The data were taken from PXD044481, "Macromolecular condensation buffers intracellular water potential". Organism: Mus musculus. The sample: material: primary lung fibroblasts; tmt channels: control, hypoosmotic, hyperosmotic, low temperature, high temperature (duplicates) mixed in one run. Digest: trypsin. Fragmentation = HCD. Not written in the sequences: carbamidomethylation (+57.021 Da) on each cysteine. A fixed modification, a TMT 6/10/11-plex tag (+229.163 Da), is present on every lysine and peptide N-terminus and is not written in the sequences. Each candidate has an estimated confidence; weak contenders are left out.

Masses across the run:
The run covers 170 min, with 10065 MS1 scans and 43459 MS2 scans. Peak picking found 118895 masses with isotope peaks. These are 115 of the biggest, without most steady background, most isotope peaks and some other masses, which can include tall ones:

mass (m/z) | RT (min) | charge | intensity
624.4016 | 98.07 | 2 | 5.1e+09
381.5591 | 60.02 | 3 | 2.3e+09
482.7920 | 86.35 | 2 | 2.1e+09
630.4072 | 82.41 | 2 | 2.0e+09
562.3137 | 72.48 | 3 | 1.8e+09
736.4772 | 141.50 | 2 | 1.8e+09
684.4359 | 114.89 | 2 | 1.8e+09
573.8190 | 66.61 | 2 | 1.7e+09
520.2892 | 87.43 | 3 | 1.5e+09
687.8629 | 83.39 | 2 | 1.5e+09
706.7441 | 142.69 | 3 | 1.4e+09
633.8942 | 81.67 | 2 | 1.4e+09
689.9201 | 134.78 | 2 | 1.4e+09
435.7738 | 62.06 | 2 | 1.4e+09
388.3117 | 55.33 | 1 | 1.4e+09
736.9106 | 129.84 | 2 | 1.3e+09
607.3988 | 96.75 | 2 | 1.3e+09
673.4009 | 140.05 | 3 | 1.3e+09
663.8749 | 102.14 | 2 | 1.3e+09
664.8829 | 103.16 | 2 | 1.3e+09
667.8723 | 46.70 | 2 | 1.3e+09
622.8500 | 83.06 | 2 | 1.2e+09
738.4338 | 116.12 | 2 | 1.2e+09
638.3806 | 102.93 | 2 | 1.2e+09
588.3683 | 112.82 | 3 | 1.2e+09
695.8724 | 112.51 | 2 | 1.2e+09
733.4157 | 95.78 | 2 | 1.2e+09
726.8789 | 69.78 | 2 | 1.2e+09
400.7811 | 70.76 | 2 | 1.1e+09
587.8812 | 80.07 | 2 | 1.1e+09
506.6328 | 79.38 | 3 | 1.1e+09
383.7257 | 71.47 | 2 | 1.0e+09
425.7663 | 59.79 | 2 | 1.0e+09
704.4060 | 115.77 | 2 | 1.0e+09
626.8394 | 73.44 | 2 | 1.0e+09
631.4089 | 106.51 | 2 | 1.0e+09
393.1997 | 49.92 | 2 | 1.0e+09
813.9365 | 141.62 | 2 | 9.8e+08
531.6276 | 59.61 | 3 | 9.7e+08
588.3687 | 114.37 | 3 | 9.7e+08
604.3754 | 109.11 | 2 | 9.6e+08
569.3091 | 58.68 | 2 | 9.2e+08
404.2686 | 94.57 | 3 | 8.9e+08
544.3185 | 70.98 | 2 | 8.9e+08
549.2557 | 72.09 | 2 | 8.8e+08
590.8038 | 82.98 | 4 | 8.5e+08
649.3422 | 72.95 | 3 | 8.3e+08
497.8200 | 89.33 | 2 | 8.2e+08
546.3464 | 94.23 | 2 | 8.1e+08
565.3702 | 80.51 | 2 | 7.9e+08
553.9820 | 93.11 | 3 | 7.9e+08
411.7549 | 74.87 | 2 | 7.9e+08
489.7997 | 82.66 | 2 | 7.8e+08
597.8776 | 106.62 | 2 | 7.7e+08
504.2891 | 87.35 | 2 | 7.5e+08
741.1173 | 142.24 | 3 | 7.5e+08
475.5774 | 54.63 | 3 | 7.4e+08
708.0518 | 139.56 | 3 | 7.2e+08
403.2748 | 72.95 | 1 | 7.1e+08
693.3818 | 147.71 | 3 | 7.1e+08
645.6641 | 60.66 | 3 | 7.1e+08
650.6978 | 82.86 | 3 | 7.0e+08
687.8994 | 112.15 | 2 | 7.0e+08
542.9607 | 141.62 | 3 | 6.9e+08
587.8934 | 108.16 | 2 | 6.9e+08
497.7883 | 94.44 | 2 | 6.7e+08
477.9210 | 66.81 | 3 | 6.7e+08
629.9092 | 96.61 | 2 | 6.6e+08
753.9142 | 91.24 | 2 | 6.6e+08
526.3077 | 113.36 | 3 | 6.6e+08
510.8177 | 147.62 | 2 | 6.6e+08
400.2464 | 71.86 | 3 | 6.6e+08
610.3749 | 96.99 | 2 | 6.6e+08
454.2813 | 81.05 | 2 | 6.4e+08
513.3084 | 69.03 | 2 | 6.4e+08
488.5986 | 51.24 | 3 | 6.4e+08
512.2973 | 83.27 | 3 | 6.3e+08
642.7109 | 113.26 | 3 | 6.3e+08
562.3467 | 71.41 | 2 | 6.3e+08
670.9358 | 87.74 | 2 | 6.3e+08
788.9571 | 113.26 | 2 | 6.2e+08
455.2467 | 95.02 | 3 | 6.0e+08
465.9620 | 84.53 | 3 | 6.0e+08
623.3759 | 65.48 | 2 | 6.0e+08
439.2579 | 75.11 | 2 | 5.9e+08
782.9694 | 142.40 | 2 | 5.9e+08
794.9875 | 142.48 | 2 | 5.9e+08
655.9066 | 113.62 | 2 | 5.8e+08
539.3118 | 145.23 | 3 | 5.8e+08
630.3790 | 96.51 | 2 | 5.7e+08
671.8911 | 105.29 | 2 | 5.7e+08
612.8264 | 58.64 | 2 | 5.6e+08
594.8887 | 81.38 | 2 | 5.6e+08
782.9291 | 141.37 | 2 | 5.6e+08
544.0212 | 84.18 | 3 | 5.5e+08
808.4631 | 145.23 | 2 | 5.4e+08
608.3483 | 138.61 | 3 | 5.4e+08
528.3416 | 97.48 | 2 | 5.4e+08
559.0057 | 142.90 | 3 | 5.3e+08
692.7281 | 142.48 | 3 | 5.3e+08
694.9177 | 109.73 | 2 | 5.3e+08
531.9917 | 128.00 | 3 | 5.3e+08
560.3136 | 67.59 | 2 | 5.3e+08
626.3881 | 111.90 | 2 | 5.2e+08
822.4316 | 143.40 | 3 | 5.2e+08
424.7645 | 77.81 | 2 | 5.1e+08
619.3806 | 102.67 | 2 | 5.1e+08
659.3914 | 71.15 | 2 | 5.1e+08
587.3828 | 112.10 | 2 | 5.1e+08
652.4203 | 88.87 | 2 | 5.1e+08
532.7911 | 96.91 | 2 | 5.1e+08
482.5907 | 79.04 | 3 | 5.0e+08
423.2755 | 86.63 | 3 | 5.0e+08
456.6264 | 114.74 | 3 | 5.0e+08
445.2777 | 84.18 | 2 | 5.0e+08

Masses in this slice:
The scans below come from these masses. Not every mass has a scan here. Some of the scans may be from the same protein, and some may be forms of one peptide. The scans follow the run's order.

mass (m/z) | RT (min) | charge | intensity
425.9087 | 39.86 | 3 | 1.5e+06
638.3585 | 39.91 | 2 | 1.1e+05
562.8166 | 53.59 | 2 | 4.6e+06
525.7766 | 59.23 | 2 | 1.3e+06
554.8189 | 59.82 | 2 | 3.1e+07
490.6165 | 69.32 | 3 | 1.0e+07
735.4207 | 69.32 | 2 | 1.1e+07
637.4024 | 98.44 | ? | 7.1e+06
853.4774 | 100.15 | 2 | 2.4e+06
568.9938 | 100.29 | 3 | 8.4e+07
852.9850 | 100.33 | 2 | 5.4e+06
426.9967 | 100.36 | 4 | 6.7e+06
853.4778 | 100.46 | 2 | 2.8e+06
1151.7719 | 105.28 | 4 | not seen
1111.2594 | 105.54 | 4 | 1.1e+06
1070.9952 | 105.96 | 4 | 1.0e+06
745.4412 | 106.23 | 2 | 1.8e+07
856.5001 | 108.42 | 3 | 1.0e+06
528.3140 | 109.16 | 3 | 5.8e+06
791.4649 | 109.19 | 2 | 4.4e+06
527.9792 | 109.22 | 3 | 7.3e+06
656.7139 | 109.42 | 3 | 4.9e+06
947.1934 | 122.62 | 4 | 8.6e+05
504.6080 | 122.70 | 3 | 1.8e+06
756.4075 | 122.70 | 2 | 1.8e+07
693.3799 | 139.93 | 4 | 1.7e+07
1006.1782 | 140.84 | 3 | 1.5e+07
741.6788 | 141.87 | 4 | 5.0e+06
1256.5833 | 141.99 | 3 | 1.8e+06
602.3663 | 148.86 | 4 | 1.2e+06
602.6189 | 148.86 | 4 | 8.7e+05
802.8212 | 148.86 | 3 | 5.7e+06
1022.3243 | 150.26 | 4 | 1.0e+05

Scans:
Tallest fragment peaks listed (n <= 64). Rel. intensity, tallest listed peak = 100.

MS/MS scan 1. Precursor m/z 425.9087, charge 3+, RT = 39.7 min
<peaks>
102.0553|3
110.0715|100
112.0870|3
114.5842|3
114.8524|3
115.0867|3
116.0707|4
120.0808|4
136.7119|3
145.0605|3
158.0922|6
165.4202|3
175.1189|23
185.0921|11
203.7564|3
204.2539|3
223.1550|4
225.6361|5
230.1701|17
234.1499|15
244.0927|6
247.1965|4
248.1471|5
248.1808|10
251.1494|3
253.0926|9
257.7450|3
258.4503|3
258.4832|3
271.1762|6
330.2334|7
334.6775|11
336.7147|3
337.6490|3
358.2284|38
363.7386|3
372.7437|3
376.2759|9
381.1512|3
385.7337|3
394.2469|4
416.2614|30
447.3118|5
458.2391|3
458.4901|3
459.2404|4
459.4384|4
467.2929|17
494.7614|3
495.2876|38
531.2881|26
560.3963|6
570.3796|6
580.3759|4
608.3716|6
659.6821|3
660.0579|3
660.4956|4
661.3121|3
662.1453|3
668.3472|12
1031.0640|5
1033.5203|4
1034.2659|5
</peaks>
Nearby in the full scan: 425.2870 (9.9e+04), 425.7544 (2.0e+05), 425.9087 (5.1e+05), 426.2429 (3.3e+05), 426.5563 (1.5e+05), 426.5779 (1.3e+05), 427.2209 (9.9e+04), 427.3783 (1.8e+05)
Assignments: y1 +R at 175.1189, y4 +GAL at 416.2614, y5 +D at 531.2881, y6 +H at 668.3472, y6(2+) at 334.6775, b1 +Q at 358.2284, b2 +H at 495.2876, b2(2+) at 248.1471, b3 +I at 608.3716, b6(2+) +HDG at 459.2404, b7(2+) +A at 494.7614, y1-NH3 at 158.0922, y2-NH3 at 271.1762, a1 at 330.2334, a2 at 467.2929, a3 at 580.3759, int(HI-CO) at 223.1550, int(DGA) at 244.0927, int(HI) at 251.1494, int(HD) at 253.0926, int(HDGA) at 381.1512, immonium H at 110.0715, immonium R-NH3 at 112.0870, cleaved tag at 230.1701
Peptide: QHIHDGALR
Match confidence: very strong

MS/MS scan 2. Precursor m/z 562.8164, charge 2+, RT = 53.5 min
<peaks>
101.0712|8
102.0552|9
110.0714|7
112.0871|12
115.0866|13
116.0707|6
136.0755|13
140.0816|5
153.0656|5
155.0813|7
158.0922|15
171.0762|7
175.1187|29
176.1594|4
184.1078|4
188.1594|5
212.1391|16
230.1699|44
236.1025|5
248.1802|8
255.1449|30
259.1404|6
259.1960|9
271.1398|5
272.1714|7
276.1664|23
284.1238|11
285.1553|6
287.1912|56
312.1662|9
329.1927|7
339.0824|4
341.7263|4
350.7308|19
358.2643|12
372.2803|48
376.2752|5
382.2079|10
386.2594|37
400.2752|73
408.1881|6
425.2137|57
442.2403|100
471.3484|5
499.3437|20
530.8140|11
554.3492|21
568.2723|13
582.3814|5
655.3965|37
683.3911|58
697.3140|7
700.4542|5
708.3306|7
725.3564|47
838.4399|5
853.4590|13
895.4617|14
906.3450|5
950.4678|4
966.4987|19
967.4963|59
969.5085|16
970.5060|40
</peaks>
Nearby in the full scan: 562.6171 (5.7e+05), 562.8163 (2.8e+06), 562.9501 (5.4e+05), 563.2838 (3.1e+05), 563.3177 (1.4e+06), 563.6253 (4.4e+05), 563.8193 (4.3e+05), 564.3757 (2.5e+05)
Assignments: y1 +R at 175.1187, y2 +P at 272.1714, y3 +G at 329.1927, y4 +P[+15.9949] at 442.2403, y7 +PGE at 725.3564, y8 +L at 838.4399, b1 +G at 287.1912, b2 +L at 400.2752, b4 +PG at 554.3492, b5 +E at 683.3911, b7 +P[+15.9949]G at 853.4590, y1-NH3 at 158.0922, y2-NH3 at 255.1449, y3-NH3 at 312.1662, y4-NH3 at 425.2137, y7-NH3 at 708.3306, a1 at 259.1960, a2 at 372.2803, a5 at 655.3965, int(PG) at 155.0813, int(P[+15.9949]G) at 171.0762, int(PGE) at 284.1238, immonium E at 102.0552, immonium R-NH3 at 112.0871, cleaved tag at 230.1699
Peptide: GLPGEP[+15.9949]GPR
Match confidence: strong

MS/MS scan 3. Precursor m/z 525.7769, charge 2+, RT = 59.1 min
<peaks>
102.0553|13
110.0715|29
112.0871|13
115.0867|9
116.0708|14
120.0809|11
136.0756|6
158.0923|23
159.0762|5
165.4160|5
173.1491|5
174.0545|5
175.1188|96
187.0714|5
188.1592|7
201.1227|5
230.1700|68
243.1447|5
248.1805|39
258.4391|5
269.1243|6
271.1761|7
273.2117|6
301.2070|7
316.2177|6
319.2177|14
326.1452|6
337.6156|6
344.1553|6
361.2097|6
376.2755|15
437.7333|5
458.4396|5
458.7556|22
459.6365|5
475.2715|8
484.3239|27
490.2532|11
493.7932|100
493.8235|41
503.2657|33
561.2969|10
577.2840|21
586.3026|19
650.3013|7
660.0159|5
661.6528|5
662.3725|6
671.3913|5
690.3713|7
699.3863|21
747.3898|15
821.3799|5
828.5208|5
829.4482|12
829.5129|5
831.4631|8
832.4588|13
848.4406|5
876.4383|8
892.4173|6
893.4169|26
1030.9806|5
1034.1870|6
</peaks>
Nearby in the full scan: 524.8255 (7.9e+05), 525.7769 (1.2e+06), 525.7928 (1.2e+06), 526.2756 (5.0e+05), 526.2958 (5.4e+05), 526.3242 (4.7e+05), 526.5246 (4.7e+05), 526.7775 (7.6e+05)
Assignments: y1 +R at 175.1188, y5 at 561.2969, b1 +M at 361.2097, b2 +E at 490.2532, b3 +S at 577.2840, b4 +L at 690.3713, b5 +G at 747.3898, b6 +E at 876.4383, y1-NH3 at 158.0923, y3-NH3 at 344.1553, a4 at 662.3725, a6 at 848.4406, immonium E at 102.0553, immonium R-NH3 at 112.0871, cleaved tag at 230.1700
Peptide: MESLGER
Match confidence: very strong

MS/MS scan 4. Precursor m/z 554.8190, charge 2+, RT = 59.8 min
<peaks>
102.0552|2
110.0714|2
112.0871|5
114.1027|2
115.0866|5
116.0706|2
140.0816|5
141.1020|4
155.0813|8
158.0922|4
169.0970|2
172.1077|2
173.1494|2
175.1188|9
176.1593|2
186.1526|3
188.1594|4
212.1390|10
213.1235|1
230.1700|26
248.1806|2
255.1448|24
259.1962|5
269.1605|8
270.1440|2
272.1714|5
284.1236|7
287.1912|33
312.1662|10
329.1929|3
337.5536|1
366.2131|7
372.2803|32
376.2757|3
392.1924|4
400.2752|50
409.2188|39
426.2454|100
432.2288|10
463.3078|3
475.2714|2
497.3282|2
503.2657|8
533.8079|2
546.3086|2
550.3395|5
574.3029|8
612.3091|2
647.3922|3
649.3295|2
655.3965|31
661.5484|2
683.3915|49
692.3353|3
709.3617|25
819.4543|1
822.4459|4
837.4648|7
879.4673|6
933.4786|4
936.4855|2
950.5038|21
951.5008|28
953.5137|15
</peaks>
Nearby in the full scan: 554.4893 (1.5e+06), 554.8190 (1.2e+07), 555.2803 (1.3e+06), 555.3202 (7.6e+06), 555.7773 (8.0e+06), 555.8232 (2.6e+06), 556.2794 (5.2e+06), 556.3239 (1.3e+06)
Relative to scan 2, this peptide measures about 15.99 Da lighter. Recurring here: scan 2's b1, b2, b5, y1, y2 and y3. Moved by the same mass: that scan's b7 to 837.4648, y4 to 426.2454, y7 to 709.3617, y8 to 822.4459.
Assignments: y1 +R at 175.1188, y2 +P at 272.1714, y3 +G at 329.1929, y4 +P at 426.2454, y6 +GE at 612.3091, y7 +P at 709.3617, y8 +L at 822.4459, b1 +G at 287.1912, b2 +L at 400.2752, b3 +P at 497.3282, b5 +GE at 683.3915, b7 +PG at 837.4648, y1-NH3 at 158.0922, y2-NH3 at 255.1448, y3-NH3 at 312.1662, y4-NH3 at 409.2188, y7-NH3 at 692.3353, b7-H2O at 819.4543, a1 at 259.1962, a2 at 372.2803, a5 at 655.3965, p-NH3(2+) at 546.3086, int(PG) at 155.0813, int(PGE) at 284.1236, immonium E at 102.0552, immonium R-NH3 at 112.0871, cleaved tag at 230.1700
Peptide: GLPGEPGPR
Match confidence: very strong

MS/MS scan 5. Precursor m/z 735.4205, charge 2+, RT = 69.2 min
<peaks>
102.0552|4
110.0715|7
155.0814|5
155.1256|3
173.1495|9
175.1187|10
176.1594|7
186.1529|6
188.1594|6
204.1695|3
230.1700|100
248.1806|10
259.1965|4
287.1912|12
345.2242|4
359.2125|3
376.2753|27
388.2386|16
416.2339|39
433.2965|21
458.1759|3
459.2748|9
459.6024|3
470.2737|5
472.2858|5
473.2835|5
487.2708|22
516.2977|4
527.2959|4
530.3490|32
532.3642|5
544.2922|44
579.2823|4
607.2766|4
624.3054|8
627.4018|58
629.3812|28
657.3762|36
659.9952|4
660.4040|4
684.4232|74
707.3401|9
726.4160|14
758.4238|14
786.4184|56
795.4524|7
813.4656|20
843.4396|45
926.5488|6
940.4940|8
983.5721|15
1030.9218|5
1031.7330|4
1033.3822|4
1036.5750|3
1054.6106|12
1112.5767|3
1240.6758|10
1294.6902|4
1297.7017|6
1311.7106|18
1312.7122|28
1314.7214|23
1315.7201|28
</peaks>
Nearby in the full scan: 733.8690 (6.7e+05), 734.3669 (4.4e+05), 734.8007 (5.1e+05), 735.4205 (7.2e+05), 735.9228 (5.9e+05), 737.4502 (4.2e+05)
Assignments: y1 +K at 376.2753, y2 +G at 433.2965, y3 +P at 530.3490, y4 +P at 627.4018, y5 +G at 684.4232, y6 +E at 813.4656, y7 +L at 926.5488, y8 +G at 983.5721, y9 +A at 1054.6106, b1 +G at 287.1912, b2 +E at 416.2339, b3 +A at 487.2708, b4 +G at 544.2922, b5 +L at 657.3762, b6 +E at 786.4184, b7 +G at 843.4396, b8 +P at 940.4940, y6-H2O at 795.4524, a1 at 259.1965, a2 at 388.2386, a3 at 459.2748, a4 at 516.2977, a5 at 629.3812, a6 at 758.4238, p-H2O(2+) at 726.4160, int(GP) at 155.0814, immonium E at 102.0552, cleaved tag at 230.1700
Peptide: GEAGLEGPPGK
Match confidence: very strong

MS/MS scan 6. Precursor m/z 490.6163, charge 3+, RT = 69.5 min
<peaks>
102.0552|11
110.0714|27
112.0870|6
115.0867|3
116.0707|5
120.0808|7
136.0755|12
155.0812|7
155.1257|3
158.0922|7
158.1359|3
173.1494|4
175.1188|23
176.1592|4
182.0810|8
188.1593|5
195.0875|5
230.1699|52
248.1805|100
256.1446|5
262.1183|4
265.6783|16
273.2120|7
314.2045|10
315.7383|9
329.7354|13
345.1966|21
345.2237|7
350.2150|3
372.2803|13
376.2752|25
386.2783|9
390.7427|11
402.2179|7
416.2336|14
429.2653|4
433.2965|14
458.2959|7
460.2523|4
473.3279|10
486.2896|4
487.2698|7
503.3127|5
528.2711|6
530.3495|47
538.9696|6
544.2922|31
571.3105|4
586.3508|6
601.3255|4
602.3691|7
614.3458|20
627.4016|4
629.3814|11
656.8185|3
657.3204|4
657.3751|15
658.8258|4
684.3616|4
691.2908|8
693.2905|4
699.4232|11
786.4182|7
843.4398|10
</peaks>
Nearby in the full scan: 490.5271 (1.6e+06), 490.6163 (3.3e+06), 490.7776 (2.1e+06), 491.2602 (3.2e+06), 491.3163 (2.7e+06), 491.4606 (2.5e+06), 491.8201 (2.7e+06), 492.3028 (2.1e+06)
The same neutral mass as scan 5, in a different charge state and at about the same time. The peaks in common include scan 5's b4, b5, b6, b7, y1, y2, y3 and y4.
Assignments: y1 +K at 376.2752, y2 +G at 433.2965, y3 +P at 530.3495, y3(2+) at 265.6783, y4 +P at 627.4016, y4(2+) at 314.2045, b2 +GE at 416.2336, b3 +A at 487.2698, b4 +G at 544.2922, b5 +L at 657.3751, b6 +E at 786.4182, b7 +G at 843.4398, a5 at 629.3814, immonium E at 102.0552, cleaved tag at 230.1699
Peptide: GEAGLEGPPGK
Match confidence: very strong

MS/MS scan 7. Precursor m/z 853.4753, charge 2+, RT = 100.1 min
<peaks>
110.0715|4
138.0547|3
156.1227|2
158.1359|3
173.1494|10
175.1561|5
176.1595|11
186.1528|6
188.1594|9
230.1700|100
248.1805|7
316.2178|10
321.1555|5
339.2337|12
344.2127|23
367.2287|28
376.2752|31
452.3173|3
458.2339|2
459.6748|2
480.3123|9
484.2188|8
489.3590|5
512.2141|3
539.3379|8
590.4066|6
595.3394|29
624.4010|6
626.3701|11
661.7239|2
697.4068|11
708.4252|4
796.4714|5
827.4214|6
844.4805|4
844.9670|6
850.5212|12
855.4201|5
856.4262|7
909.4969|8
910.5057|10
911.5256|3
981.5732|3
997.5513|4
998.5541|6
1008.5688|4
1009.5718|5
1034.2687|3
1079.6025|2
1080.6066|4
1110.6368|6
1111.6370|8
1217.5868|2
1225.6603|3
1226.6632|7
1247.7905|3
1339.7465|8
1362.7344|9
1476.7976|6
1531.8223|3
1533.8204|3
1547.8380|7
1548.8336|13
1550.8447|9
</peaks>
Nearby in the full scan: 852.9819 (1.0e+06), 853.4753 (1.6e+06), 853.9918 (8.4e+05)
Assignments: y1 +K at 376.2752, y2 +Y at 539.3379, y3 +S at 626.3701, y4 +A at 697.4068, y5 +V at 796.4714, y7 +SN at 997.5513, y8 +L at 1110.6368, y9 +D at 1225.6603, b1 +H at 367.2287, b2 +L at 480.3123, b3 +D at 595.3394, b4 +L at 708.4252, b6 +SN at 909.4969, b7 +V at 1008.5688, b8 +A at 1079.6025, a1 at 339.2337, a2 at 452.3173, p-NH3(2+) at 844.4805, immonium H at 110.0715, cleaved tag at 230.1700, b6 iso1 at 910.5057, y7 iso1 at 998.5541, b7 iso1 at 1009.5718, b8 iso1 at 1080.6066, y8 iso1 at 1111.6370, y9 iso1 at 1226.6632
Peptide: HLDLSNVASYK with an M+1 precursor
Match confidence: strong

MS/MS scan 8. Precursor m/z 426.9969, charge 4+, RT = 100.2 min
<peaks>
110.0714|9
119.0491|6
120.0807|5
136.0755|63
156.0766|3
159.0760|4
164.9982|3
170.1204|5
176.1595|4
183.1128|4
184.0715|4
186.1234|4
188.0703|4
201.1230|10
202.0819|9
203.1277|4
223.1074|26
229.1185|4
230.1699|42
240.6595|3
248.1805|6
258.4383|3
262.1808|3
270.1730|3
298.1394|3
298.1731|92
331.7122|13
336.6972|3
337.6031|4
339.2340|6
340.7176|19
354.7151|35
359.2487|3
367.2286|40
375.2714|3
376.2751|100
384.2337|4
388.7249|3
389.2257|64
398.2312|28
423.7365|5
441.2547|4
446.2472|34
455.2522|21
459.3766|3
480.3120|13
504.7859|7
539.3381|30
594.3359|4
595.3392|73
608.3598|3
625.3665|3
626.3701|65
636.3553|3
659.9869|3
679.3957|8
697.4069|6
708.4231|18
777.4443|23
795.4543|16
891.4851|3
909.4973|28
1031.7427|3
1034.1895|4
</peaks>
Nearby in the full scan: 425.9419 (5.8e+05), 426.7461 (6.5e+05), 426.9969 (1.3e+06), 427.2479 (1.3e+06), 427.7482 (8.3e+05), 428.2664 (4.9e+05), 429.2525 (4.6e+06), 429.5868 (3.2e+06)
Assignments: y1 +K at 376.2751, y2 +Y at 539.3381, y2(2+) at 270.1730, y3 +S at 626.3701, y4 +A at 697.4069, b1 +H at 367.2286, b2 +L at 480.3120, b2(2+) at 240.6595, b3 +D at 595.3392, b3(2+) at 298.1731, b4 +L at 708.4231, b4(2+) at 354.7151, b5 +S at 795.4543, b5(2+) at 398.2312, b6 +N at 909.4973, b6(2+) at 455.2522, b7(2+) +V at 504.7859, y1-NH3 at 359.2487, y3-H2O at 608.3598, y4-H2O at 679.3957, b5-H2O at 777.4443, b5-H2O(2+) at 389.2257, b6-H2O at 891.4851, b6-H2O(2+) at 446.2472, a1 at 339.2340, int(AS) at 159.0760, int(LS-H2O) at 183.1128, int(SN-H2O) at 184.0715, int(LS) at 201.1230, int(SN) at 202.0819, int(LD) at 229.1185, immonium H at 110.0714, immonium Y at 136.0755, cleaved tag at 230.1699
Peptide: HLDLSNVASYK
Match confidence: very strong

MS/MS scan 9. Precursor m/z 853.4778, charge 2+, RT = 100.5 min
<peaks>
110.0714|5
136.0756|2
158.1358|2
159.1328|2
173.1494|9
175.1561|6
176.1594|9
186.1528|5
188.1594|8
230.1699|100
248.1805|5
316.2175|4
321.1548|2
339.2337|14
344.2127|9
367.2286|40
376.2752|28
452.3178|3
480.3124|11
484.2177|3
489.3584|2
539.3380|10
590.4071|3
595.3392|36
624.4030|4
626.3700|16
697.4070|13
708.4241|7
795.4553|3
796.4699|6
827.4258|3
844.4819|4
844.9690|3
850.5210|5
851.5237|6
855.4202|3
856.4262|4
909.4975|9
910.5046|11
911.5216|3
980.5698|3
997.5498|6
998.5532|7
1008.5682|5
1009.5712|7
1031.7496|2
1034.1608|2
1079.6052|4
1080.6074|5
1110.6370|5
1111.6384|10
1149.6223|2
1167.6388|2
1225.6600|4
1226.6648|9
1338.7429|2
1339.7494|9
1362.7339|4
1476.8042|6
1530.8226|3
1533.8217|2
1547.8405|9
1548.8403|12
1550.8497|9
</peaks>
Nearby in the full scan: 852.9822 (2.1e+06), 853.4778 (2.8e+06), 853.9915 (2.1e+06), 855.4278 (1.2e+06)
Assignments: y1 +K at 376.2752, y2 +Y at 539.3380, y3 +S at 626.3700, y4 +A at 697.4070, y5 +V at 796.4699, y7 +SN at 997.5498, y8 +L at 1110.6370, y9 +D at 1225.6600, y10 +L at 1338.7429, b1 +H at 367.2286, b2 +L at 480.3124, b3 +D at 595.3392, b4 +L at 708.4241, b5 +S at 795.4553, b6 +N at 909.4975, b7 +V at 1008.5682, b8 +A at 1079.6052, a1 at 339.2337, a2 at 452.3178, a7 at 980.5698, immonium H at 110.0714, immonium Y at 136.0756, cleaved tag at 230.1699, b6 iso1 at 910.5046, y7 iso1 at 998.5532, b7 iso1 at 1009.5712, b8 iso1 at 1080.6074, y8 iso1 at 1111.6384, y9 iso1 at 1226.6648, y10 iso1 at 1339.7494
Peptide: HLDLSNVASYK with an M+1 precursor
Match confidence: strong

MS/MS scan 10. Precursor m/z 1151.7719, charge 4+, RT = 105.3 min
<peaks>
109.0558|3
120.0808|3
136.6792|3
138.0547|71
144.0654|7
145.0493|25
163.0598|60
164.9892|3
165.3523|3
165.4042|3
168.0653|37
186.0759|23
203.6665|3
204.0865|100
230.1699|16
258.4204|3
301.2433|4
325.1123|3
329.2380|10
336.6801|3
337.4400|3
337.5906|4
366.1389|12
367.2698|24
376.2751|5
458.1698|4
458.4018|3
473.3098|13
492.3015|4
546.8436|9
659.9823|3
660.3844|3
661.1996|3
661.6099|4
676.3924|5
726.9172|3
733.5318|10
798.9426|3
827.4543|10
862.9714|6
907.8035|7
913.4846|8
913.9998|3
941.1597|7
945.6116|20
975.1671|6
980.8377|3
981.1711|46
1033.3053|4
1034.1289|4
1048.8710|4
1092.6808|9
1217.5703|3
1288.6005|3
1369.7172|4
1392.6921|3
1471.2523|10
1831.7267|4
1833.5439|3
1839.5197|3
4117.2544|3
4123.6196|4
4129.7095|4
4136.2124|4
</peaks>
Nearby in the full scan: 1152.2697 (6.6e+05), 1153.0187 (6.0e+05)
Assignments: y1 +K at 376.2751, y2 +K at 733.5318, y2(2+) at 367.2698, y4 +PD at 945.6116, y4(2+) at 473.3098, y5 +F at 1092.6808, y5(2+) at 546.8436, y7(2+) +CV at 676.3924, y8(2+) +T at 726.9172, y10(2+) +GS at 798.9426, y11(2+) +G at 827.4543, y12(2+) +A at 862.9714, b1 +V at 329.2380, b2 +Y at 492.3015, a1 at 301.2433, HexNAc fragment oxonium at 138.0547, HexNAc fragment oxonium at 144.0654, HexNAc-2H2O oxonium at 168.0653, HexNAc-H2O oxonium at 186.0759, HexNAc oxonium at 204.0865, HexHexNAc oxonium at 366.1389, Y1(3+) at 981.1711, Y2(3+) at 1048.8710, Y0(2+) at 1369.7172, Y1(2+) at 1471.2523, immonium F at 120.0808, cleaved tag at 230.1699
Peptide: VYCN[+1864.6342]FTAGGSTCVFPDKK with an M+1 precursor
Match confidence: strong

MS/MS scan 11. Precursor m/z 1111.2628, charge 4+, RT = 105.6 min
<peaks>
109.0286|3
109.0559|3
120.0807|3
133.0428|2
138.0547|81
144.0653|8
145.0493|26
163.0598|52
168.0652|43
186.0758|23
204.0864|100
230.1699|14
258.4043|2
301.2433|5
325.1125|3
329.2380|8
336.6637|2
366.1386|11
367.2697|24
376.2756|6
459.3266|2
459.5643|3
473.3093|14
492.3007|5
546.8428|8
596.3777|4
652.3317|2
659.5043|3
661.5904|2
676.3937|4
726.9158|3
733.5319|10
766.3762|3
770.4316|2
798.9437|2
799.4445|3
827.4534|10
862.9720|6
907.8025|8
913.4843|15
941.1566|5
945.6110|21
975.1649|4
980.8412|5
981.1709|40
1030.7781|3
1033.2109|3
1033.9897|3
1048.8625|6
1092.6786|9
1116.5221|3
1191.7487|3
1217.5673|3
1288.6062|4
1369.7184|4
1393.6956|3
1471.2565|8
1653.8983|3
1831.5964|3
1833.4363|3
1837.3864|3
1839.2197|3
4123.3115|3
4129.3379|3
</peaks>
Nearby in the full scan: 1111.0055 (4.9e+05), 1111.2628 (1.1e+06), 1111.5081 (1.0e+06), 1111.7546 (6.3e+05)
Assignments: y1 +K at 376.2756, y2 +K at 733.5319, y2(2+) at 367.2697, y4 +PD at 945.6110, y4(2+) at 473.3093, y5 +F at 1092.6786, y5(2+) at 546.8428, y6 +V at 1191.7487, y6(2+) at 596.3777, y7(2+) +C at 676.3937, y8(2+) +T at 726.9158, y9(2+) +S at 770.4316, y10(2+) +G at 798.9437, y11 +G at 1653.8983, y11(2+) at 827.4534, y12(2+) +A at 862.9720, b1 +V at 329.2380, b2 +Y at 492.3007, b3 +C at 652.3317, b4 +N at 766.3762, a1 at 301.2433, HexNAc fragment oxonium at 138.0547, HexNAc fragment oxonium at 144.0653, HexNAc-2H2O oxonium at 168.0652, HexNAc-H2O oxonium at 186.0758, HexNAc oxonium at 204.0864, HexHexNAc oxonium at 366.1386, Y1(3+) at 981.1709, Y2(3+) at 1048.8625, Y0(2+) at 1369.7184, Y1(2+) at 1471.2565, immonium F at 120.0807, immonium C(cam) at 133.0428, cleaved tag at 230.1699, y10(2+) iso1 at 799.4445
Peptide: VYCN[+1702.5813]FTAGGSTCVFPDKK with an M+1 precursor
Match confidence: strong

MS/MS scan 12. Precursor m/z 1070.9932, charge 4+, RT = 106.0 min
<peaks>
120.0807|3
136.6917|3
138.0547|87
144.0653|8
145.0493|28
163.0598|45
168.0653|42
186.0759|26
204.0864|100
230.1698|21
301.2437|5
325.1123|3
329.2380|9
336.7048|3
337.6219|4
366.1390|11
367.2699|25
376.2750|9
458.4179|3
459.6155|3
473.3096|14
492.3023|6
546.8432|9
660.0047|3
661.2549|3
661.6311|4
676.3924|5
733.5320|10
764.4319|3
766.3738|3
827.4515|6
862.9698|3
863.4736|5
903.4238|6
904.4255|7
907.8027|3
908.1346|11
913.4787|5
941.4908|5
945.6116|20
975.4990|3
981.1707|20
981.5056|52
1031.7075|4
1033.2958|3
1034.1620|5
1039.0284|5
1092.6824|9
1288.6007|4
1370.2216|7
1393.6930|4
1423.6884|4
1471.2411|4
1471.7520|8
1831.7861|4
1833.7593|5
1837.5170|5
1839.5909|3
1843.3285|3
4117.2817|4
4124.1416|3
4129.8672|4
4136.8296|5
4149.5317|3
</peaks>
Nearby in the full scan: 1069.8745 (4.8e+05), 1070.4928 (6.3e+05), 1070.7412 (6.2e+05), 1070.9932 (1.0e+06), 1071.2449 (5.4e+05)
Assignments: y1 +K at 376.2750, y2 +K at 733.5320, y2(2+) at 367.2699, y4 +PD at 945.6116, y4(2+) at 473.3096, y5 +F at 1092.6824, y5(2+) at 546.8432, y7(2+) +CV at 676.3924, y11(2+) at 827.4515, y12(2+) +A at 862.9698, b1 +V at 329.2380, b2 +Y at 492.3023, b4 +CN at 766.3738, a1 at 301.2437, HexNAc fragment oxonium at 138.0547, HexNAc fragment oxonium at 144.0653, HexNAc-2H2O oxonium at 168.0653, HexNAc-H2O oxonium at 186.0759, HexNAc oxonium at 204.0864, HexHexNAc oxonium at 366.1390, Y0(3+) at 913.4787, Y1(3+) at 981.1707, Y1(2+) at 1471.2411, immonium F at 120.0807, cleaved tag at 230.1698, y12(2+) iso1 at 863.4736, Y1(3+) iso1 at 981.5056, Y1(2+) iso1 at 1471.7520
Peptide: VYCN[+1540.5285]FTAGGSTCVFPDKK with an M+2 precursor
Match confidence: strong

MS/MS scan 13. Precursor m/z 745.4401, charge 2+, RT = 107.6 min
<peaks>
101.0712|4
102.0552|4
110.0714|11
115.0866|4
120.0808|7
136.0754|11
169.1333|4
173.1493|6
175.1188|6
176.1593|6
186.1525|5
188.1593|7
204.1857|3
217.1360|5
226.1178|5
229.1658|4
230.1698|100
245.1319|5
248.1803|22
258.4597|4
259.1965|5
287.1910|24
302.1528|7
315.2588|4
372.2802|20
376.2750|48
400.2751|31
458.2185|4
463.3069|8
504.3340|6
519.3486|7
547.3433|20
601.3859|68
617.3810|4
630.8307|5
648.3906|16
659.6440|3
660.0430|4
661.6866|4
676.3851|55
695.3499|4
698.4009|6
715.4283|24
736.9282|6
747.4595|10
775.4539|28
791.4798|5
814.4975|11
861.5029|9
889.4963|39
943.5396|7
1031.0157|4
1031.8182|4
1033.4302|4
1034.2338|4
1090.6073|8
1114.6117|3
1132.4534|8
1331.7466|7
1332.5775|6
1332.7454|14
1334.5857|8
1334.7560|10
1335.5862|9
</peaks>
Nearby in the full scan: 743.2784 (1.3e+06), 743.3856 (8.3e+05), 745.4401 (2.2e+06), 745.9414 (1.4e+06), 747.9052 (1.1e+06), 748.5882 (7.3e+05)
Assignments: y1 +K at 376.2750, y2 +Q at 504.3340, y3 +P at 601.3859, y4 +N at 715.4283, y5 +V at 814.4975, y6 +E at 943.5396, y7 +F at 1090.6073, b1 +G at 287.1910, b2 +L at 400.2751, b3 +F at 547.3433, b4 +E at 676.3851, b5 +V at 775.4539, b6 +N at 889.4963, b8 +PQ at 1114.6117, y4-NH3 at 698.4009, a1 at 259.1965, a2 at 372.2802, a3 at 519.3486, a4 at 648.3906, a5 at 747.4595, a6 at 861.5029, p-NH3(2+) at 736.9282, int(PQ) at 226.1178, immonium Q at 101.0712, immonium E at 102.0552, immonium F at 120.0808, cleaved tag at 230.1698
Peptide: GLFEVNPQK
Match confidence: very strong

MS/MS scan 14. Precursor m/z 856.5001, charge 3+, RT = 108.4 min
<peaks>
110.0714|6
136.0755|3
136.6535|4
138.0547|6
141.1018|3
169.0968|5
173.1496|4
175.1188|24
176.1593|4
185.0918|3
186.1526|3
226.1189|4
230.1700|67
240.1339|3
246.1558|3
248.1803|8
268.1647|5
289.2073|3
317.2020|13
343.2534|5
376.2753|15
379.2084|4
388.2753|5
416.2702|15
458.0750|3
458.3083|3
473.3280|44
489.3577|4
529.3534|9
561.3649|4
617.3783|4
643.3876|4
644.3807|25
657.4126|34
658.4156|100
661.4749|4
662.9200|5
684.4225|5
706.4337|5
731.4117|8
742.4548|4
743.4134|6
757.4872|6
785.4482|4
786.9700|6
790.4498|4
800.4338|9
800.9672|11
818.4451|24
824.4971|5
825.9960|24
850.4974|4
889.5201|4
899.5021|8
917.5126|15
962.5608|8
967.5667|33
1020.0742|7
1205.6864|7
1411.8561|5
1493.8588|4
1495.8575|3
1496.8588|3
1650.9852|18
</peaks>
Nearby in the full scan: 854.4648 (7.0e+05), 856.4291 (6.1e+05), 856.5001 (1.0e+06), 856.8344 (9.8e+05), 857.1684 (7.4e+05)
Assignments: y1 +R at 175.1188, y2 +A at 246.1558, y4 +LV at 458.3083, y6 +NA at 643.3876, y7 +V at 742.4548, y9 +PQ at 967.5667, y10(2+) +K at 662.9200, y11 +S at 1411.8561, y11(2+) at 706.4337, y14 +PAA at 1650.9852, y14(2+) at 825.9960, y17(2+) +SSV at 962.5608, b1 +S at 317.2020, b2 +V at 416.2702, b3 +I at 529.3534, b4 +D at 644.3807, b5 +S at 731.4117, b6 +S at 818.4451, b7 +V at 917.5126, b12(2+) at 800.9672, b16(2+) at 1020.0742, b6-H2O at 800.4338, b7-H2O at 899.5021, a1 at 289.2073, a2 at 388.2753, a6 at 790.4498, a7 at 889.5201, p-H2O(3+) at 850.4974, int(PA-CO) at 141.1018, int(PA) at 169.0968, int(PQ) at 226.1189, int(PAA) at 240.1339, int(VPA) at 268.1647, int(PAASK) at 684.4225, cleaved tag at 230.1700
Peptide: SVIDSSVPAASKPQVNALVAR
Match confidence: very strong

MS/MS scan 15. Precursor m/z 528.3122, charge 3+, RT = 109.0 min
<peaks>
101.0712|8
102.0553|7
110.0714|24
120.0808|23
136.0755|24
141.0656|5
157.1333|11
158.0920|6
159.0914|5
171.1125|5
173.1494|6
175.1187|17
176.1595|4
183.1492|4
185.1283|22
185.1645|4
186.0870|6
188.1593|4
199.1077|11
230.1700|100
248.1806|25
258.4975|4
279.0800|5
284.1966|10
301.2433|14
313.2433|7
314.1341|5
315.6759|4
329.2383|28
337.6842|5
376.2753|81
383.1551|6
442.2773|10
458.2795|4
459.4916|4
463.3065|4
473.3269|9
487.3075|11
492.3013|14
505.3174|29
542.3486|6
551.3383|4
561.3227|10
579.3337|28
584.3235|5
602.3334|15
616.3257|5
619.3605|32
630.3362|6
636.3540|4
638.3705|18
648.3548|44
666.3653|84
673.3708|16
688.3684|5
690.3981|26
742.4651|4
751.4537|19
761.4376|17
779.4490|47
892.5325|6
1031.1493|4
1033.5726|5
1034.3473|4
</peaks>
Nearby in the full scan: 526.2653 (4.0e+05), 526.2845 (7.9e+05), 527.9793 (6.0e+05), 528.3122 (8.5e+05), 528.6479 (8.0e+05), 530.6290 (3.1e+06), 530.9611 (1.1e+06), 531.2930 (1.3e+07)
Assignments: y1 +K at 376.2753, y2 +E at 505.3174, y3 +N at 619.3605, y4 +A at 690.3981, b1 +V at 329.2383, b2 +Y at 492.3013, b3 +S at 579.3337, b4 +S at 666.3653, b5 +L at 779.4490, b6 +L at 892.5325, y2-H2O at 487.3075, y3-NH3 at 602.3334, y4-NH3 at 673.3708, b3-H2O at 561.3227, b4-H2O at 648.3548, b5-H2O at 761.4376, a1 at 301.2433, a3 at 551.3383, a4 at 638.3705, a5 at 751.4537, int(LA-CO) at 157.1333, int(AN-CO) at 158.0920, int(LA) at 185.1283, int(AN) at 186.0870, immonium E at 102.0553, immonium Y at 136.0755, cleaved tag at 230.1700
Peptide: VYSSLLANEK with an M+1 precursor
Match confidence: very strong

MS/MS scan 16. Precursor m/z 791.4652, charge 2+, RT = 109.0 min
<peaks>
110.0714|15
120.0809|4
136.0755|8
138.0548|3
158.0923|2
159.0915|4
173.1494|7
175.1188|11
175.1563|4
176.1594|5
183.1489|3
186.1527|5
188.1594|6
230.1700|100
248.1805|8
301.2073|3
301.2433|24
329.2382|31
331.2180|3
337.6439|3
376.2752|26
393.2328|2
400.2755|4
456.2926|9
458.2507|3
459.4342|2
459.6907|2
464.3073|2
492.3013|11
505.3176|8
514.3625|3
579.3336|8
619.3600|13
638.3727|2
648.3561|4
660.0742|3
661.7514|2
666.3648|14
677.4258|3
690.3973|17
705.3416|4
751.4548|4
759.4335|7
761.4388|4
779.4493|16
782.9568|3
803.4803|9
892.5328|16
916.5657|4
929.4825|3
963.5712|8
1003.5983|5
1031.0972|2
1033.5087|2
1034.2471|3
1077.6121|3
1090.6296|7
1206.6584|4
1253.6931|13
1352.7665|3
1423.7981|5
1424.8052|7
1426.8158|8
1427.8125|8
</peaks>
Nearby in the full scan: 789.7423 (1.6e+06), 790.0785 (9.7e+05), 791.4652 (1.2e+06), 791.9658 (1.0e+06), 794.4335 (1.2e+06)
Assignments: y1 +K at 376.2752, y2 +E at 505.3176, y3 +N at 619.3600, y4 +A at 690.3973, y5 +L at 803.4803, y6 +L at 916.5657, y7 +S at 1003.5983, y8 +S at 1090.6296, y9 +Y at 1253.6931, b1 +V at 329.2382, b2 +Y at 492.3013, b3 +S at 579.3336, b4 +S at 666.3648, b5 +L at 779.4493, b6 +L at 892.5328, b7 +A at 963.5712, b8 +N at 1077.6121, b9 +E at 1206.6584, b4-H2O at 648.3561, b5-H2O at 761.4388, a1 at 301.2433, a2 at 464.3073, a4 at 638.3727, a5 at 751.4548, p-NH3(2+) at 782.9568, immonium Y at 136.0755, cleaved tag at 230.1700
Peptide: VYSSLLANEK
Match confidence: very strong

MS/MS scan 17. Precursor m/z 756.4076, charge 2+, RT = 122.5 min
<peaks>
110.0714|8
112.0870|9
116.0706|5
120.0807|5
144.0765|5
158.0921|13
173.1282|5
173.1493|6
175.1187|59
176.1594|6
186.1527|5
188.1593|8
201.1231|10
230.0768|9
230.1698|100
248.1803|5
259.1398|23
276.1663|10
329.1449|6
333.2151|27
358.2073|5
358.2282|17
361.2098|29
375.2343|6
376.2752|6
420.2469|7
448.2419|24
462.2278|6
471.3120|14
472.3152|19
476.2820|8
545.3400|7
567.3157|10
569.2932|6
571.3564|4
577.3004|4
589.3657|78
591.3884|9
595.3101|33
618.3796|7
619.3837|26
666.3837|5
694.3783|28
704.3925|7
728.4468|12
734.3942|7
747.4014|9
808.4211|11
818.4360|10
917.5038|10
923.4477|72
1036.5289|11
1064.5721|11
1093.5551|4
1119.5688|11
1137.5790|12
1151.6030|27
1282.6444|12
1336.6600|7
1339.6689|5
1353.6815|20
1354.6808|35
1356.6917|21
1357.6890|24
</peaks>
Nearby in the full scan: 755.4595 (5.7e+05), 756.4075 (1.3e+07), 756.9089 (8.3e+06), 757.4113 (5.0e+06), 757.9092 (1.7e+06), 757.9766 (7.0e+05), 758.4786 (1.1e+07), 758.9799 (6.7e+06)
Assignments: y1 +R at 175.1187, y2 +T at 276.1663, y3 +V at 375.2343, y4 +T at 476.2820, y5 +L at 589.3657, y6 +D at 704.3925, y7 +N at 818.4360, y8 +V at 917.5038, y9 +F at 1064.5721, y10 +S at 1151.6030, b1 +M at 361.2098, b2 +S at 448.2419, b3 +F at 595.3101, b4 +V at 694.3783, b5 +N at 808.4211, b6 +D at 923.4477, b7 +L at 1036.5289, b8 +T at 1137.5790, y1-NH3 at 158.0921, y2-NH3 at 259.1398, y3-NH3 at 358.2073, y5-H2O at 571.3564, b3-H2O at 577.3004, b8-H2O at 1119.5688, a1 at 333.2151, a2 at 420.2469, a3 at 567.3157, a4 at 666.3837, p-H2O(2+) at 747.4014, int(TV-CO) at 173.1282, int(TV) at 201.1231, int(ND) at 230.0768, int(VND) at 329.1449, immonium R-NH3 at 112.0870, immonium F at 120.0807, cleaved tag at 230.1698
Peptide: MSFVNDLTVTR
Match confidence: very strong

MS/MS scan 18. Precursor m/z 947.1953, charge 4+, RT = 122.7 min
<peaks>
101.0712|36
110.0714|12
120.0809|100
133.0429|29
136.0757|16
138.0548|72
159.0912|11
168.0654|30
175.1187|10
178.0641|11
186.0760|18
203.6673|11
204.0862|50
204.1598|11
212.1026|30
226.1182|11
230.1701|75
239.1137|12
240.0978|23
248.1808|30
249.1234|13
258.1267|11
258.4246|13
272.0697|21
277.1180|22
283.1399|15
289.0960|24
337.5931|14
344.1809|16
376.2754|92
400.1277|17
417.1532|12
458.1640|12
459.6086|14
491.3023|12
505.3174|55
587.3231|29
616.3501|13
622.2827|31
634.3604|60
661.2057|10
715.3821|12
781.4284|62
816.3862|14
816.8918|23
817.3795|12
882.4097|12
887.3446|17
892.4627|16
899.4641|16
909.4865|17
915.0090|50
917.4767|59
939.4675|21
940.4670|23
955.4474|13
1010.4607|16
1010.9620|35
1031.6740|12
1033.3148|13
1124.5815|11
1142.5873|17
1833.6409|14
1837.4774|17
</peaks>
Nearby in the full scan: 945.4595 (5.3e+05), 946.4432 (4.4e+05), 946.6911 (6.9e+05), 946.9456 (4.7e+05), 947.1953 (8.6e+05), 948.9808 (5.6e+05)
Assignments: y1 +K at 376.2754, y2 +E at 505.3174, y3 +E at 634.3604, y4 +F at 781.4284, y5 +Q at 909.4865, b3 +ELD at 587.3231, b4 +Q at 715.3821, b6 +TT at 917.4767, b8 +PQ at 1142.5873, y3-H2O at 616.3501, y5-NH3 at 892.4627, b6-H2O at 899.4641, b8-H2O at 1124.5815, int(QCQ) at 417.1532, immonium Q at 101.0712, immonium F at 120.0809, immonium C(cam) at 133.0429, immonium Y at 136.0757, cleaved tag at 230.1701
Peptide: ELDQTTPQYM[+15.9949]ENMEQVFEQCQQFEEK with an M+2 precursor
Match confidence: weak
Close rivals: ELDQTTPQYMENM[+15.9949]EQVFEQCQQFEEK with an M+2 precursor (weak)
The doubt is over which residue is modified.

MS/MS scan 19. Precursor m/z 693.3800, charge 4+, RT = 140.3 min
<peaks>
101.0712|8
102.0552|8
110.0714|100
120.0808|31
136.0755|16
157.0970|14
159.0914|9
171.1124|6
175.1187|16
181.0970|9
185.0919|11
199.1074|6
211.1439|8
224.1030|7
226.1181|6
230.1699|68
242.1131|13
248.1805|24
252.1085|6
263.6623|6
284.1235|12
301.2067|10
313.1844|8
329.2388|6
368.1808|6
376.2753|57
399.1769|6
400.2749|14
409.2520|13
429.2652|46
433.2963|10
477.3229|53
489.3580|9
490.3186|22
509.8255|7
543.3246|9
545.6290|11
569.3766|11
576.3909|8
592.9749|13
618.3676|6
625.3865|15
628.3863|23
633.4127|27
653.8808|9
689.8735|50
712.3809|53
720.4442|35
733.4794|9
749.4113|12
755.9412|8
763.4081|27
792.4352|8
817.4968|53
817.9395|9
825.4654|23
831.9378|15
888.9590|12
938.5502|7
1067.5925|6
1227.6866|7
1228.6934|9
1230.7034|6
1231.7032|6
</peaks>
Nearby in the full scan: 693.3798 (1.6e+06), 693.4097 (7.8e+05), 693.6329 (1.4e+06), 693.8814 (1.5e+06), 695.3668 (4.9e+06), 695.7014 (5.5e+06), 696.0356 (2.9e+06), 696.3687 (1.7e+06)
Assignments: y1 +K at 376.2753, y2 +T at 477.3229, y3 +V at 576.3909, y4 +G at 633.4127, y5 +S at 720.4442, y6 +P at 817.4968, y6(2+) at 409.2520, b1 +A at 301.2067, b2 +Q at 429.2652, b5 +PAD at 712.3809, b6 +L at 825.4654, b7 +L at 938.5502, b8 +E at 1067.5925, int(GV) at 157.0970, int(PS) at 185.0919, int(LP) at 211.1439, int(PSG-H2O) at 224.1030, int(QP) at 226.1181, int(PSG) at 242.1131, int(HN) at 252.1085, int(PAD) at 284.1235, int(FHN) at 399.1769, immonium Q at 101.0712, immonium E at 102.0552, immonium H at 110.0714, immonium F at 120.0808, cleaved tag at 230.1699
Peptide: AQPADLLEM[+15.9949]LDFHNLPSGVTK
Match confidence: strong

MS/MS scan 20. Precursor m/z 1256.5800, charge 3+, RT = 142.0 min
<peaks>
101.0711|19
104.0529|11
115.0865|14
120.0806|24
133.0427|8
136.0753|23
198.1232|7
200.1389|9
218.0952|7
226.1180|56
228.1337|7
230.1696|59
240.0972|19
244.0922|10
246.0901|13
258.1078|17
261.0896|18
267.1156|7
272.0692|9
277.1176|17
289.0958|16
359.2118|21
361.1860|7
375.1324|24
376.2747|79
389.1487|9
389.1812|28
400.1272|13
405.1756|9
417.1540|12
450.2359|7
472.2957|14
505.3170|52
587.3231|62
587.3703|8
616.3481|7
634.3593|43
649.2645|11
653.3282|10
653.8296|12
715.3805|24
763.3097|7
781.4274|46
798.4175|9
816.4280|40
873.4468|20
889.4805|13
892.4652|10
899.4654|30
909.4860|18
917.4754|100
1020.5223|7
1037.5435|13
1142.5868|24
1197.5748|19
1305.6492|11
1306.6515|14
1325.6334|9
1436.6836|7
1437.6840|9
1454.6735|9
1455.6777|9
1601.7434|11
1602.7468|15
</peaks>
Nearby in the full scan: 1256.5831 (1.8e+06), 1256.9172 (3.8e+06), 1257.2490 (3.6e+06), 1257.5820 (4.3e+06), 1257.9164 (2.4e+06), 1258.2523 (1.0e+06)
Assignments: y1 +K at 376.2747, y2 +E at 505.3170, y3 +E at 634.3593, y4 +F at 781.4274, y5 +Q at 909.4860, y6 +Q at 1037.5435, y7 +C at 1197.5748, y8 +Q at 1325.6334, y9 +E at 1454.6735, y10 +F at 1601.7434, b1 +E at 359.2118, b2 +L at 472.2957, b3 +D at 587.3231, b4 +Q at 715.3805, b5 +T at 816.4280, b6 +T at 917.4754, b8 +PQ at 1142.5868, b9 +Y at 1305.6492, b10 +M at 1436.6836, y3-H2O at 616.3481, y5-NH3 at 892.4652, y6-NH3 at 1020.5223, b5-H2O at 798.4175, b6-H2O at 899.4654, a6 at 889.4805, int(PQ-CO) at 198.1232, int(QV-CO) at 200.1389, int(NM-CO) at 218.0952, int(PQ) at 226.1180, int(QV) at 228.1337, int(EQ-H2O) at 240.0972, int(DQ) at 244.0922, int(NM) at 246.0901, int(EQ) at 258.1078, int(ME) at 261.0896, int(FE) at 277.1176, int(QC) at 289.0958, int(MEN) at 375.1324, int(MEQ) at 389.1487, int(PQY) at 389.1812, int(FEQ) at 405.1756, int(QCQ) at 417.1540, int(PQYME) at 649.2645, int(PQYMEN) at 763.3097, immonium Q at 101.0711, immonium M at 104.0529, immonium F at 120.0806, immonium C(cam) at 133.0427, immonium Y at 136.0753, cleaved tag at 230.1696, b9 iso1 at 1306.6515, b10 iso1 at 1437.6840, y9 iso1 at 1455.6777, y10 iso1 at 1602.7468
Peptide: ELDQTTPQYMENMEQVFEQCQQFEEK
Match confidence: very strong

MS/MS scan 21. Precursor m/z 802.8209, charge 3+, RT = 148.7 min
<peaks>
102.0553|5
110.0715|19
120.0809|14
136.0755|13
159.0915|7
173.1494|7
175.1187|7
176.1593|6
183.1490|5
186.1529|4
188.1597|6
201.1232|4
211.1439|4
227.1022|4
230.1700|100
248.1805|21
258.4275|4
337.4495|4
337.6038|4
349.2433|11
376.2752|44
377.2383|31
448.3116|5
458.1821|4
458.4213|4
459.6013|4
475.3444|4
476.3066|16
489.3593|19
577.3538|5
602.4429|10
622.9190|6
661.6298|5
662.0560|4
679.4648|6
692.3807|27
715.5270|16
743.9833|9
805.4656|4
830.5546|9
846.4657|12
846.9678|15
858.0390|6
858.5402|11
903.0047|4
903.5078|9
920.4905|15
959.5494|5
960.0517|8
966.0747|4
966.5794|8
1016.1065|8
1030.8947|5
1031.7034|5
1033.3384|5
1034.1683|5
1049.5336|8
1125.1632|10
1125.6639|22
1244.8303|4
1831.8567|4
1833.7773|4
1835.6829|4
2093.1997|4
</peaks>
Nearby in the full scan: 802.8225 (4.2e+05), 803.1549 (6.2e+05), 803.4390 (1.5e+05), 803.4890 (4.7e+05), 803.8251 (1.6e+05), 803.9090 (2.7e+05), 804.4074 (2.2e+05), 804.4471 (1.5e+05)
Assignments: y1 +K at 376.2752, y2 +L at 489.3593, y3 +L at 602.4429, y4 +L at 715.5270, y5 +D at 830.5546, y7 +GK at 1244.8303, y7(2+) at 622.9190, y8(2+) +L at 679.4648, y9(2+) +E at 743.9833, y11(2+) +ID at 858.0390, y13(2+) +TD at 966.0747, b1 +F at 377.2383, b2 +V at 476.3066, b3 +T at 577.3538, b4 +D at 692.3807, b5 +I at 805.4656, b6 +D at 920.4905, b7 +E at 1049.5336, b11(2+) at 846.4657, b12(2+) +L at 903.0047, b13(2+) +L at 959.5494, a1 at 349.2433, a2 at 448.3116, int(VT) at 201.1232, immonium E at 102.0553, immonium F at 120.0809, cleaved tag at 230.1700, b11(2+) iso1 at 846.9678, y11(2+) iso1 at 858.5402, b12(2+) iso1 at 903.5078, b13(2+) iso1 at 960.0517, y13(2+) iso1 at 966.5794
Peptide: FVTDIDELGKDLLLK
Match confidence: very strong

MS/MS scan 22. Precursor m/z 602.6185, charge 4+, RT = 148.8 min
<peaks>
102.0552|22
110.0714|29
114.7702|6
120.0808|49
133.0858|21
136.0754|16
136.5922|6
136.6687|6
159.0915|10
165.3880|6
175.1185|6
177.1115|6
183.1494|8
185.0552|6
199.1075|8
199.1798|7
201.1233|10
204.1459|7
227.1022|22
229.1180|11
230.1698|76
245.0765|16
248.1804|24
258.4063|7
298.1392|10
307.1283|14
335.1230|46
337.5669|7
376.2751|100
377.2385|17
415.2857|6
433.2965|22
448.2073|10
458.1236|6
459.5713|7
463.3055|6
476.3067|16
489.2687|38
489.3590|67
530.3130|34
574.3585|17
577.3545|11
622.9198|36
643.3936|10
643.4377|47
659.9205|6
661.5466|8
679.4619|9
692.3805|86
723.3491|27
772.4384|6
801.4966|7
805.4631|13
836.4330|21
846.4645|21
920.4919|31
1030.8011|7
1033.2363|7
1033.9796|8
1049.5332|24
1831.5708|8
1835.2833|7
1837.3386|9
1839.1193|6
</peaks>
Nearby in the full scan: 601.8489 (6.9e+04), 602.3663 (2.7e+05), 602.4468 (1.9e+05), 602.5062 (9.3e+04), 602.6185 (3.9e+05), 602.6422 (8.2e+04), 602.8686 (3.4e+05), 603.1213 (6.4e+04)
Assignments: y1 +K at 376.2751, y2 +L at 489.3590, y7(2+) at 622.9198, y8(2+) +L at 679.4619, y10(2+) +DE at 801.4966, b1 +F at 377.2385, b2 +V at 476.3067, b3 +T at 577.3545, b4 +D at 692.3805, b5 +I at 805.4631, b6 +D at 920.4919, b7 +E at 1049.5332, b11(2+) at 846.4645, int(GKD) at 530.3130, int(LGKD) at 643.3936, immonium E at 102.0552, immonium F at 120.0808, cleaved tag at 230.1698
Peptide: FVTDIDELGKDLLLK with an M+1 precursor
Match confidence: very strong

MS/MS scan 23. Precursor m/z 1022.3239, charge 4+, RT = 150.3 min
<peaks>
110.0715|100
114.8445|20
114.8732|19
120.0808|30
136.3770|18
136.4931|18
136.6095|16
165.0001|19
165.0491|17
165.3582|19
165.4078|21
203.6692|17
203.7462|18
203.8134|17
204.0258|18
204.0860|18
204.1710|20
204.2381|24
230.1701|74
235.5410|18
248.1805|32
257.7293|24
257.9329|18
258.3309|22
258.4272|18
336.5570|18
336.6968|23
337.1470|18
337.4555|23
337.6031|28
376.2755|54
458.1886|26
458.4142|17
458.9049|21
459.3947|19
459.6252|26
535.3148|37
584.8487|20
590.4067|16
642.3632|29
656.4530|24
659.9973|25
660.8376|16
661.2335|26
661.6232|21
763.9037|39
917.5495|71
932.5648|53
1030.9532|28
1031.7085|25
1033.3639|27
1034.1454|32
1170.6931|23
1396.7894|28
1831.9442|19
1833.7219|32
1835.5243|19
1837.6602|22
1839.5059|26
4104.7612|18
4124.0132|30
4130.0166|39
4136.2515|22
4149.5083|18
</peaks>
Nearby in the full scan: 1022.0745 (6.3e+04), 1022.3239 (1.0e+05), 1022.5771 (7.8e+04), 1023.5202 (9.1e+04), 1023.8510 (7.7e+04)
Assignments: y1 +K at 376.2755, y3 +TI at 590.4067, y6 +PTE at 917.5495, y9 +PGV at 1170.6931, y11 +PE at 1396.7894, b4 at 656.4530, b6 +FE at 932.5648, b7(2+) +H at 535.3148, b8(2+) +V at 584.8487, b9(2+) +D at 642.3632, b11(2+) +QD at 763.9037, int(VDQD) at 458.1886, immonium H at 110.0715, immonium F at 120.0808, cleaved tag at 230.1701
Peptide: LTLVFEHVDQDLTTYLDKVPEPGVPTETIK with an M+1 precursor
Match confidence: strong

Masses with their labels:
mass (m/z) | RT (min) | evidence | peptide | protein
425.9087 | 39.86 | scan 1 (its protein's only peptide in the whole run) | QHIHDGALR | Mogs (rests on one peptide)
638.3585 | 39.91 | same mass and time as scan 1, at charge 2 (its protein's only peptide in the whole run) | QHIHDGALR | Mogs (rests on one peptide)
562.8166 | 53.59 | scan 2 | GLPGEP[+15.9949]GPR | Col5a1
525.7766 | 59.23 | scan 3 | MESLGER | Gls
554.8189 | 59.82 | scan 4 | GLPGEPGPR | Col5a1
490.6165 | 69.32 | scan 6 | GEAGLEGPPGK | Col5a1
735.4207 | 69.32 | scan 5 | GEAGLEGPPGK | Col5a1
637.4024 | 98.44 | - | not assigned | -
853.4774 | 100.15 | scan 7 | HLDLSNVASYK with an M+1 precursor | Pacsin2
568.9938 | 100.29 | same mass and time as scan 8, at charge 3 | HLDLSNVASYK | Pacsin2
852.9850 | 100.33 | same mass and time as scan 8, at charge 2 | HLDLSNVASYK | Pacsin2
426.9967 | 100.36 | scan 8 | HLDLSNVASYK | Pacsin2
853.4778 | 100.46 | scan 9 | HLDLSNVASYK with an M+1 precursor | Pacsin2
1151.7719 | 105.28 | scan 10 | VYCN[+1864.6342]FTAGGSTCVFPDKK with an M+1 precursor | Col5a1
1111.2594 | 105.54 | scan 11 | VYCN[+1702.5813]FTAGGSTCVFPDKK with an M+1 precursor | Col5a1
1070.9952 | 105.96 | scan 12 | VYCN[+1540.5285]FTAGGSTCVFPDKK with an M+2 precursor | Col5a1
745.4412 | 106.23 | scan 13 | GLFEVNPQK | Apmap
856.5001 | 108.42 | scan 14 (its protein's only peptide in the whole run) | SVIDSSVPAASKPQVNALVAR | Rfx5 (rests on one peptide)
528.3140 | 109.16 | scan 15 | VYSSLLANEK with an M+1 precursor | Ube3a
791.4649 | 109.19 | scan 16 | VYSSLLANEK | Ube3a
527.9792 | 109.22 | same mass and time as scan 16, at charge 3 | VYSSLLANEK | Ube3a
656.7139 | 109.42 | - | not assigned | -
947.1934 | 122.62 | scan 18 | ELDQTTPQYM[+15.9949]ENMEQVFEQCQQFEEK with an M+2 precursor (site uncertain) | Pacsin2
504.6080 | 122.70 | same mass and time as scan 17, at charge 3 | MSFVNDLTVTR | Apmap
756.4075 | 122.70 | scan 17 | MSFVNDLTVTR | Apmap
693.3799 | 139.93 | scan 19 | AQPADLLEM[+15.9949]LDFHNLPSGVTK | Col5a1
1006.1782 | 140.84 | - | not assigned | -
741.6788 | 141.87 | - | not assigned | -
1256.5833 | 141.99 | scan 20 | ELDQTTPQYMENMEQVFEQCQQFEEK | Pacsin2
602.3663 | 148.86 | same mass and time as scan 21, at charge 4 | FVTDIDELGKDLLLK | Cdk6
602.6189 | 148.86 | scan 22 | FVTDIDELGKDLLLK with an M+1 precursor | Cdk6
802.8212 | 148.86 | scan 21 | FVTDIDELGKDLLLK | Cdk6
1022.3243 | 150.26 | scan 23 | LTLVFEHVDQDLTTYLDKVPEPGVPTETIK with an M+1 precursor | Cdk6

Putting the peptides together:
- Scans 2, 4, 5, 6, 10, 11, 12 and 19: 4 peptides of Collagen alpha-1(V) chain (Col5a1, O88207). These scans cover residues 37-57, 673-681, 1411-1421 and 1669-1686 of its 1838 residues.
- Scans 7, 8, 9, 18 and 20: 2 peptides of Protein kinase C and casein kinase substrate in neurons protein 2 (Pacsin2, Q9WVE8). These scans cover residues 214-239 and 254-264 of its 486 residues.
- Scans 13 and 17: 2 peptides of Adipocyte plasma membrane-associated protein (Apmap, Q9D7N9). These scans cover residues 170-178 and 196-206 of its 415 residues.
- Scans 21, 22 and 23: 2 peptides of Cyclin-dependent kinase 6 (Cdk6, Q64261). These scans cover residues 94-123 and 265-279 of its 326 residues.